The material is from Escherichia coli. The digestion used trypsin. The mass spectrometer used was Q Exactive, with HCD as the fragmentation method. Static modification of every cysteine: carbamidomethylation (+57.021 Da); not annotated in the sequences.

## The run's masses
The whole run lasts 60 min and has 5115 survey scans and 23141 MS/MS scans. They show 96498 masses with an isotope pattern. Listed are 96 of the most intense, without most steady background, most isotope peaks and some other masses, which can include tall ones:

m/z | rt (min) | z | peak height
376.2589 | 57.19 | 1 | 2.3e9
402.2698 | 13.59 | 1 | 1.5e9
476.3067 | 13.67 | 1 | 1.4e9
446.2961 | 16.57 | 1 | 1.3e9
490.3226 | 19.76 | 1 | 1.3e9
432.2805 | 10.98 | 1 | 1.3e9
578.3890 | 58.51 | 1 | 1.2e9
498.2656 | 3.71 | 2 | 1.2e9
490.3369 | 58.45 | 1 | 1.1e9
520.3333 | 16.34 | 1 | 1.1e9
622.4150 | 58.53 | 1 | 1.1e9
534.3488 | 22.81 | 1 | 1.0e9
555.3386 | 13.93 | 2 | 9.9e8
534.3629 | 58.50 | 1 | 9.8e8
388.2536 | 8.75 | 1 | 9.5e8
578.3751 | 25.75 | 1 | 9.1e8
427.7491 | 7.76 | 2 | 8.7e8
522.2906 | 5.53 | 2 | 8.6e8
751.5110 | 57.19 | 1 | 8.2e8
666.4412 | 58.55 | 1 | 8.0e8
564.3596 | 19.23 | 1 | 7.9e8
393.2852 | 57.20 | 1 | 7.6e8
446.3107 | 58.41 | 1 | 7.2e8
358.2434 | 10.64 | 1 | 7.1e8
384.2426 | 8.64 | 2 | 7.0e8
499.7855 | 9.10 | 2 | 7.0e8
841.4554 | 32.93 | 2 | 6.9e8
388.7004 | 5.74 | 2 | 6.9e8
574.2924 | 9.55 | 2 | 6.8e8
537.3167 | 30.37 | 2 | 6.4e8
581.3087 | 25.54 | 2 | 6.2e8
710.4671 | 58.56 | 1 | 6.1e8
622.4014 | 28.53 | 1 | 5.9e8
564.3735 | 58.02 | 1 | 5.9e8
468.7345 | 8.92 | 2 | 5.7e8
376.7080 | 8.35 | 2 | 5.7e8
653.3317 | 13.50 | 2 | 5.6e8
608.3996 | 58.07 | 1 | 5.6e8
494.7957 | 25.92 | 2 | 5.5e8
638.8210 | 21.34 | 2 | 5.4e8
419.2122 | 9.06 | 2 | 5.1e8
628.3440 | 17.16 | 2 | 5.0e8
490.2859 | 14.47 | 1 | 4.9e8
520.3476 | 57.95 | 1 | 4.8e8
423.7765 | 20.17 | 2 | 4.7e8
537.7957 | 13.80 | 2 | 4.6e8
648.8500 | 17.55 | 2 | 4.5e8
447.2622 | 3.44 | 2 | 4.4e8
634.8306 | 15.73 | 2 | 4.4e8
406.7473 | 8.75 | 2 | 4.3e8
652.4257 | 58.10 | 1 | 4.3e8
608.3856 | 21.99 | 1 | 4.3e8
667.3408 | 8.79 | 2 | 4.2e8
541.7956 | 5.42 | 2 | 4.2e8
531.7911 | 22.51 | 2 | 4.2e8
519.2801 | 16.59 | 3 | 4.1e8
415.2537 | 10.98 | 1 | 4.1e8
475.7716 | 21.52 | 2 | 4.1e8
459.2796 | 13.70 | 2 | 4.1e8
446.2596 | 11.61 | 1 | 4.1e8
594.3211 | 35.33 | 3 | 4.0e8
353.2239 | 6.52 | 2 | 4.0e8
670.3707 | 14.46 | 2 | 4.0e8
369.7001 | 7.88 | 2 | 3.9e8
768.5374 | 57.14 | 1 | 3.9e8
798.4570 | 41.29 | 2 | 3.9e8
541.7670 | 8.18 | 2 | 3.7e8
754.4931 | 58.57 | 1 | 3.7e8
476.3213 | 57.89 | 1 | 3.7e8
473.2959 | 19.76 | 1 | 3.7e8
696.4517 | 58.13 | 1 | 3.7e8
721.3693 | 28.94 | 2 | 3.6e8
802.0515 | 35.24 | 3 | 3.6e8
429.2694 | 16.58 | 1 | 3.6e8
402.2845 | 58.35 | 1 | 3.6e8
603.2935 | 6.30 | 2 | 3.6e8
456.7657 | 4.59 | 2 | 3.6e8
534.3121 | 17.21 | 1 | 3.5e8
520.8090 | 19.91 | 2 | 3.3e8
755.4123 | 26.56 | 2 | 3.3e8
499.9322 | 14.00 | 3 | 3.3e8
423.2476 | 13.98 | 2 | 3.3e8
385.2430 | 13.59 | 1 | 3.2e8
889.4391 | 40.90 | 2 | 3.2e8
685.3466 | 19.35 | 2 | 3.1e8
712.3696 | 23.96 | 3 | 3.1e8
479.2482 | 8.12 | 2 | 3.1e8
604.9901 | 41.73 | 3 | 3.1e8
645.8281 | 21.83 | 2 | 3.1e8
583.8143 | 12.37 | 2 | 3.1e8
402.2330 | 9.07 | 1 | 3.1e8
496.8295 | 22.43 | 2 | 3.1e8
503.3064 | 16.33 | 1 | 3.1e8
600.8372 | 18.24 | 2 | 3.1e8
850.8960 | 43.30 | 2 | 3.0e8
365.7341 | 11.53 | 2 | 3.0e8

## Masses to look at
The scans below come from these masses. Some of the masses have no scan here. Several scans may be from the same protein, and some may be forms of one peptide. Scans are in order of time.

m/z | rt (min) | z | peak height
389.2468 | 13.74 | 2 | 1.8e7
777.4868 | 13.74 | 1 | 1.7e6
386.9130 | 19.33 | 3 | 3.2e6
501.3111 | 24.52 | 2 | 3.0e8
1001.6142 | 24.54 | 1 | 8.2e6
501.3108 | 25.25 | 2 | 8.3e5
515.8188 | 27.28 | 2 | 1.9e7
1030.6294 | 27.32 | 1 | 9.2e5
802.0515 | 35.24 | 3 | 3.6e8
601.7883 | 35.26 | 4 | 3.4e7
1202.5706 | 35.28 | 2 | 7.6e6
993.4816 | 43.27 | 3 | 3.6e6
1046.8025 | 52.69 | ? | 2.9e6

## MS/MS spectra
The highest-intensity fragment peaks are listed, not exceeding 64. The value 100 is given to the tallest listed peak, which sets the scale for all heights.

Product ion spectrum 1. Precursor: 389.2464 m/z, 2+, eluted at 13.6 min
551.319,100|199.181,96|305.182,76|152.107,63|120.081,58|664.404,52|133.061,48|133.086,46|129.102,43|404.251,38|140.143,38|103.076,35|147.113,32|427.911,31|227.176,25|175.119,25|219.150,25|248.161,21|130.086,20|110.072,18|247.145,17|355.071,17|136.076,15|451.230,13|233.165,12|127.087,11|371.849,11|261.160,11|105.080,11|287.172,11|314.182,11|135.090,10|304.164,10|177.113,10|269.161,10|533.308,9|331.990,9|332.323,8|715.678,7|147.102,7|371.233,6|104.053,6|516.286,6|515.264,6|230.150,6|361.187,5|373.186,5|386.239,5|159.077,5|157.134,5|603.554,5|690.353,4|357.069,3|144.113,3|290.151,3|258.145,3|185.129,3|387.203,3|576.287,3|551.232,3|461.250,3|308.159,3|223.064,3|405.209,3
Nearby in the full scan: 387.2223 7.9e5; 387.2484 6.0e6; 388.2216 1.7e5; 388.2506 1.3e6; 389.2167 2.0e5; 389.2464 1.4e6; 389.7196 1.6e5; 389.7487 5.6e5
Match: ILFVGTK (0.99)
Source protein: Small ribosomal subunit protein uS2 (rpsB, P0A7V2)
Annotated peaks:
  551.319 y5
  199.181 a2
  305.182 y3
  120.081 immonium F
  664.404 y6
  129.102 y1-H2O
  404.251 y4
  147.113 y1
  227.176 b2
  219.150 internal-FV-CO
  248.161 y2
  130.086 y1-NH3
  247.145 internal-FV
  233.165 internal-LF-CO
  261.160 internal-LF
  287.172 y3-H2O
  304.164 internal-FVG
  533.308 y5-H2O
  230.150 y2-H2O
  386.239 y4-H2O
  159.077 internal-GT
  258.145 internal-VGT

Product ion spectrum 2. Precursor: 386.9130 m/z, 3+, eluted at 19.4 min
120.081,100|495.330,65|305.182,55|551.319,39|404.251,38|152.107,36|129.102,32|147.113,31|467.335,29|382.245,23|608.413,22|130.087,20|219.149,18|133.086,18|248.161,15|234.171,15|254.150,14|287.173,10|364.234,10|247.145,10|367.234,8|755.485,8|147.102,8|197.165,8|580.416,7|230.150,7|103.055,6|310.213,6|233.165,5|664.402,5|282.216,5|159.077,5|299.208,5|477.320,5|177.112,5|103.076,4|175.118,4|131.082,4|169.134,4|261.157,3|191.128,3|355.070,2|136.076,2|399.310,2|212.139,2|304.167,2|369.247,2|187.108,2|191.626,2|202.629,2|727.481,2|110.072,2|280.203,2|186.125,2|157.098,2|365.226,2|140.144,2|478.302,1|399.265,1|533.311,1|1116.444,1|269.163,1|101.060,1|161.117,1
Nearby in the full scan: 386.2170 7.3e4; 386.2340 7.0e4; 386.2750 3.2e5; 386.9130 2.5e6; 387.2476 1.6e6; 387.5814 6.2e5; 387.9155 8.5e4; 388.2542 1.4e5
Against scan 1, the neutral mass is about 381.24 Da heavier. The peaks in common include that scan's y1, y2, y3, y4, y5 and y6. Shifted by that mass: scan 1's b2 to 608.413 (b5 here).
Match: K[Crotonyl]GKILFVGTK (0.65) or KGK[Crotonyl]ILFVGTK (0.35)
Source protein: Small ribosomal subunit protein uS2 (rpsB, P0A7V2)
Annotated peaks, taking the likeliest candidate:
  120.081 immonium F
  495.330 b4
  305.182 y3
  551.319 y5
  404.251 y4
  129.102 y1-H2O
  147.113 y1
  467.335 a4
  382.245 b3
  608.413 b5
  130.087 y1-NH3
  219.149 internal-FV-CO
  248.161 y2
  254.150 b2
  287.173 y3-H2O
  364.234 b3-H2O
  247.145 internal-FV
  755.485 b6
  580.416 a5
  230.150 y2-H2O
  664.402 y6
  159.077 internal-GT
  299.208 internal-GKI
  477.320 b4-H2O
  131.082 internal-GT-CO
  169.134 a1
  304.167 internal-FVG
  191.626 b3 2+
  202.629 y4 2+
  186.125 internal-GK
  157.098 internal-VG
  478.302 b4-NH3
  533.311 y5-H2O

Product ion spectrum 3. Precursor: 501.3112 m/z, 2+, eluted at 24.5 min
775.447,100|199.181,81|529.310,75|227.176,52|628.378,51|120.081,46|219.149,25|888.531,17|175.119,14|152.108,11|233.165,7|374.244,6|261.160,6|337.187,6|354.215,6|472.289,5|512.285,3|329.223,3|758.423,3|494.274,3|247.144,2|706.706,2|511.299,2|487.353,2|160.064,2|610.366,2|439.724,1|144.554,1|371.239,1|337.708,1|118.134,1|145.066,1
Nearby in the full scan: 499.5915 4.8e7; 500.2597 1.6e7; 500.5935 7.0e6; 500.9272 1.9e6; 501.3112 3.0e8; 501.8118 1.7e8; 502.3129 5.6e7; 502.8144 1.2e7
Relative to scan 1, the neutral mass is about 224.13 Da heavier. Shared peaks include scan 1's b2. Moved by the same mass: that scan's y1 to 371.239 (y2 here), y2 to 472.289 (y3 here), y3 to 529.310 (y4 here), y4 to 628.378 (y5 here), y5 to 775.447 (y6 here).
Match: ILFVGTK[Crotonyl]R (0.99)
Source protein: Small ribosomal subunit protein uS2 (rpsB, P0A7V2)
Annotated peaks:
  775.447 y6
  199.181 a2
  529.310 y4
  227.176 b2
  628.378 y5
  120.081 immonium F
  219.149 internal-FV-CO
  888.531 y7
  175.119 y1
  233.165 internal-LF-CO
  374.244 b3
  261.160 internal-LF
  354.215 y2-NH3
  472.289 y3
  512.285 y4-NH3
  758.423 y6-NH3
  247.144 internal-FV
  511.299 y4-H2O
  610.366 y5-H2O
  371.239 y2

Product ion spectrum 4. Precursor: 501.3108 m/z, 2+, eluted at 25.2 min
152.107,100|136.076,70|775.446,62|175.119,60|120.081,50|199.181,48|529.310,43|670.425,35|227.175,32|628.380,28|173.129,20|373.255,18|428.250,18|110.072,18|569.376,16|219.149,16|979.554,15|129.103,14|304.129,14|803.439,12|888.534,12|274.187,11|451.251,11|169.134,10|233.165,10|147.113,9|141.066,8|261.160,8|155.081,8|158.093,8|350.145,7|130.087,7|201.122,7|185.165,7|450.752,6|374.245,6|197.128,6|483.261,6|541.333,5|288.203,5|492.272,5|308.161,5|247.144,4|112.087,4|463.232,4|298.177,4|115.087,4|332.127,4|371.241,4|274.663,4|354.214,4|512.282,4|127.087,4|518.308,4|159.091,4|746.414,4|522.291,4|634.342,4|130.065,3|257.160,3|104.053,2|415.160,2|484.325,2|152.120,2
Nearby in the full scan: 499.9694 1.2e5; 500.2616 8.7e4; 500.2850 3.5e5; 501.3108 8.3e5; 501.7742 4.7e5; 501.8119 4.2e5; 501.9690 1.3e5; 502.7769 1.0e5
The same precursor as scan 3. Shared peaks include scan 3's b2, b3, y1, y2, y4, y5, y6 and y7.
Match: ILFVGTK[Crotonyl]R (0.99)
Source protein: Small ribosomal subunit protein uS2 (rpsB, P0A7V2)
Annotated peaks:
  775.446 y6
  175.119 y1
  120.081 immonium F
  199.181 a2
  529.310 y4
  227.175 b2
  628.380 y5
  888.534 y7
  158.093 y1-NH3
  374.245 b3
  112.087 immonium R-NH3
  371.241 y2
  354.214 y2-NH3
  512.282 y4-NH3

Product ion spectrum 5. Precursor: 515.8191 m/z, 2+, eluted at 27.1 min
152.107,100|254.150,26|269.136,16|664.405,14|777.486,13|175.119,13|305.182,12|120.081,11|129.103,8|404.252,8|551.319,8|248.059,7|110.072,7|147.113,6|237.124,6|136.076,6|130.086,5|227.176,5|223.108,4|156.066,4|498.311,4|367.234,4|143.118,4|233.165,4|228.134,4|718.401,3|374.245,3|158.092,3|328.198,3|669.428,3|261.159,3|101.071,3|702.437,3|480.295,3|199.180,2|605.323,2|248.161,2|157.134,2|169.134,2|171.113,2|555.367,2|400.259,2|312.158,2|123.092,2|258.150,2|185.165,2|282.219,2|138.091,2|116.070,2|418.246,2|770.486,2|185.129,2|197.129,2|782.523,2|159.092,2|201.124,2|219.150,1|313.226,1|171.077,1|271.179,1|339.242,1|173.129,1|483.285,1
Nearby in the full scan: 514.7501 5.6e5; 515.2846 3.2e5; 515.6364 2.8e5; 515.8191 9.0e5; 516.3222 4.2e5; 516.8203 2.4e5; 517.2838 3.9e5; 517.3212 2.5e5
Compared with scan 1, the neutral mass is about 253.15 Da heavier. Shared peaks include that scan's y1, y2, y3, y4, y5 and y6.
Match: GK[Crotonyl]ILFVGTK (0.99)
Source protein: Small ribosomal subunit protein uS2 (rpsB, P0A7V2)
Annotated peaks:
  254.150 b2
  664.405 y6
  777.486 y7
  305.182 y3
  120.081 immonium F
  129.103 y1-H2O
  404.252 y4
  551.319 y5
  147.113 y1
  237.124 b2-NH3
  130.086 y1-NH3
  367.234 b3
  374.245 internal-ILF
  248.161 y2
  339.242 a3

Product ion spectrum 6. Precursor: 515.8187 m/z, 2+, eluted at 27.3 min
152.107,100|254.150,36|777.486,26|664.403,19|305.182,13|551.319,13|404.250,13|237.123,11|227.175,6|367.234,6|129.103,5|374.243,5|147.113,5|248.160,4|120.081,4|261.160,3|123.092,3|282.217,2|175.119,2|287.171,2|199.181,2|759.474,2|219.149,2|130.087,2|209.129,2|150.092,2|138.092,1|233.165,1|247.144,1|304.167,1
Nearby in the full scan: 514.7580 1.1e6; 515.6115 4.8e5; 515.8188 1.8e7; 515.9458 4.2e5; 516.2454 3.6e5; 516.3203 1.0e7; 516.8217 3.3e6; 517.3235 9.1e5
The same precursor as scan 5 and at about the same time. The peaks in common include that scan's b3, y1, y2, y3, y4, y5, y6 and y7.
Match: GK[Crotonyl]ILFVGTK (0.99)
Source protein: Small ribosomal subunit protein uS2 (rpsB, P0A7V2)
Annotated peaks:
  254.150 b2
  777.486 y7
  664.403 y6
  305.182 y3
  551.319 y5
  404.250 y4
  237.123 b2-NH3
  227.175 internal-IL
  367.234 b3
  129.103 y1-H2O
  374.243 internal-ILF
  147.113 y1
  248.160 y2
  120.081 immonium F
  261.160 internal-LF
  287.171 y3-H2O
  199.181 internal-IL-CO
  759.474 y7-H2O
  219.149 internal-FV-CO
  130.087 y1-NH3
  233.165 internal-LF-CO
  247.144 internal-FV
  304.167 internal-FVG

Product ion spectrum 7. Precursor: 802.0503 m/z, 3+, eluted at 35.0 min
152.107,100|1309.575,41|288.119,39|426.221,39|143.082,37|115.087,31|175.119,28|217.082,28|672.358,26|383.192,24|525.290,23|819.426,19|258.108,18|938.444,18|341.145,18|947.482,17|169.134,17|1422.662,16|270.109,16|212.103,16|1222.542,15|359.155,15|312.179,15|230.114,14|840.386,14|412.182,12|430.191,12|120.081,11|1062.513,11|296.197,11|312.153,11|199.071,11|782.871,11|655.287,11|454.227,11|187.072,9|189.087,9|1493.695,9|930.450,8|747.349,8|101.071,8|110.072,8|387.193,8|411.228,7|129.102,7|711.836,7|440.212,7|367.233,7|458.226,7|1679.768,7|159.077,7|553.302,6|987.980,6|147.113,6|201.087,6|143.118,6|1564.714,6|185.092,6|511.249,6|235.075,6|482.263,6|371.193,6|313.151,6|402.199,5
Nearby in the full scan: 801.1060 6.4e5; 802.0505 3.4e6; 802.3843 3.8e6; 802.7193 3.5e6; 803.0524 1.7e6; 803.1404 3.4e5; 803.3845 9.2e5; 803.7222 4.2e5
Match: AASEAVK[Crotonyl]DAALSCDQFFVNHR (0.99)
Source protein: Small ribosomal subunit protein uS2 (rpsB, P0A7V2)
Annotated peaks:
  1309.575 y10
  288.119 internal-ASE
  426.221 y3
  143.082 b2
  115.087 a2
  175.119 y1
  217.082 internal-SE
  672.358 y5
  383.192 internal-K[Crotonyl]DA
  525.290 y4
  819.426 y6
  258.108 internal-DAA
  938.444 y15 2+
  341.145 b4-H2O
  947.482 y7
  1422.662 y11
  270.109 internal-ASE-H2O
  212.103 b3-H2O
  1222.542 y9
  359.155 b4
  312.179 y2
  230.114 b3
  840.386 y14 2+
  412.182 b5-H2O
  430.191 b5
  120.081 immonium F
  1062.513 y8
  296.197 internal-VK[Crotonyl]
  312.153 internal-K[Crotonyl]D
  199.071 internal-SE-H2O
  782.871 y13 2+
  655.287 y10 2+
  454.227 internal-K[Crotonyl]DAA
  187.072 internal-DA
  189.087 internal-SE-CO
  1493.695 y12
  930.450 y7-NH3
  747.349 y12 2+
  101.071 immonium Q
  110.072 immonium H
  711.836 y11 2+
  367.233 internal-AVK[Crotonyl]
  1679.768 y14
  159.077 internal-AS
  987.980 y16 2+
  201.087 internal-EA
  511.249 b6-H2O
  482.263 internal-AVK[Crotonyl]D
  371.193 internal-DAAL
  402.199 a5

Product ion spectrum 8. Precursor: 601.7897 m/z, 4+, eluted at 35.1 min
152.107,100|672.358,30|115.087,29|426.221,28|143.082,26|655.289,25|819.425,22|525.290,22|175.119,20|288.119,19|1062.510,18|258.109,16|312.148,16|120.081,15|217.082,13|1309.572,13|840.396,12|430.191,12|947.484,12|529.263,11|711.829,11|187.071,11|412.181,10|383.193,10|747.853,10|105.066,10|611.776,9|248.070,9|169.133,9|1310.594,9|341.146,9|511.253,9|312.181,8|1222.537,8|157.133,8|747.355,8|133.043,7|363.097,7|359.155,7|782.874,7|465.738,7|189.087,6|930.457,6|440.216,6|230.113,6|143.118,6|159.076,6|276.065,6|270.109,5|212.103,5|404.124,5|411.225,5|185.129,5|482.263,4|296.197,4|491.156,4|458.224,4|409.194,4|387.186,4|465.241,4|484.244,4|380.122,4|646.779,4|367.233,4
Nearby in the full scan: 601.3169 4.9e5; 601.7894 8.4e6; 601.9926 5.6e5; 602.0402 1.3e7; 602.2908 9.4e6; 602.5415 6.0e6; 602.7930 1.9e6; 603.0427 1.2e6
The same neutral mass as scan 7, in a different charge state and at about the same time. Recurring here: scan 7's y7, y8, y9, y10, y10 2+, y11 2+, y12 2+ and y13 2+.
Match: AASEAVK[Crotonyl]DAALSCDQFFVNHR (0.99)
Source protein: Small ribosomal subunit protein uS2 (rpsB, P0A7V2)
Annotated peaks:
  672.358 y5
  115.087 a2
  426.221 y3
  143.082 b2
  655.289 y10 2+
  819.425 y6
  525.290 y4
  175.119 y1
  288.119 internal-ASE
  1062.510 y8
  258.109 internal-DAA
  120.081 immonium F
  217.082 internal-SE
  1309.572 y10
  430.191 b5
  947.484 y7
  529.263 b6
  711.829 y11 2+
  187.071 internal-DA
  412.181 b5-H2O
  383.193 internal-K[Crotonyl]DA
  747.853 y12 2+ isotope
  611.776 y9 2+
  248.070 internal-SC
  341.146 b4-H2O
  511.253 b6-H2O
  312.181 y2
  1222.537 y9
  157.133 internal-AL-CO
  747.355 y12 2+
  133.043 immonium C(cam)
  363.097 internal-SCD
  359.155 b4
  782.874 y13 2+
  465.738 y7-NH3 2+
  189.087 internal-SE-CO
  930.457 y7-NH3
  230.113 b3
  159.076 internal-AS
  276.065 internal-CD
  270.109 internal-ASE-H2O
  212.103 b3-H2O
  404.124 internal-CDQ
  411.225 internal-VK[Crotonyl]D
  185.129 internal-AL
  482.263 internal-AVK[Crotonyl]D
  296.197 internal-VK[Crotonyl]
  491.156 internal-SCDQ
  409.194 y3-NH3
  387.186 internal-SEAV
  646.779 y10-NH3 2+
  367.233 internal-AVK[Crotonyl]

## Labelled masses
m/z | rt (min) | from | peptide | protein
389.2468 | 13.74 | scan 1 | ILFVGTK | rpsB
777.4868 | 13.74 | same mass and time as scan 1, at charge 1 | ILFVGTK | rpsB
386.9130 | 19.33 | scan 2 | K[Crotonyl]GKILFVGTK (site uncertain) | rpsB
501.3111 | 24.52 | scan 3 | ILFVGTK[Crotonyl]R | rpsB
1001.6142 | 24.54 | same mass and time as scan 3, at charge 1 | ILFVGTK[Crotonyl]R | rpsB
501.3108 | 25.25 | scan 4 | ILFVGTK[Crotonyl]R | rpsB
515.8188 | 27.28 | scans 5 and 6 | GK[Crotonyl]ILFVGTK | rpsB
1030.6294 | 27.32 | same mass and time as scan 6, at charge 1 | GK[Crotonyl]ILFVGTK | rpsB
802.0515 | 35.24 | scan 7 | AASEAVK[Crotonyl]DAALSCDQFFVNHR | rpsB
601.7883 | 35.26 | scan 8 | AASEAVK[Crotonyl]DAALSCDQFFVNHR | rpsB
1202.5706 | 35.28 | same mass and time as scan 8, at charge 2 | AASEAVK[Crotonyl]DAALSCDQFFVNHR | rpsB
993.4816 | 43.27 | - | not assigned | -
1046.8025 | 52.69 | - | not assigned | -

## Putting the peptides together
- Scans 1, 2, 3, 4, 5, 6, 7 and 8: 5 peptides of Small ribosomal subunit protein uS2 (rpsB, P0A7V2). These scans cover residues 64-95 of its 241 residues.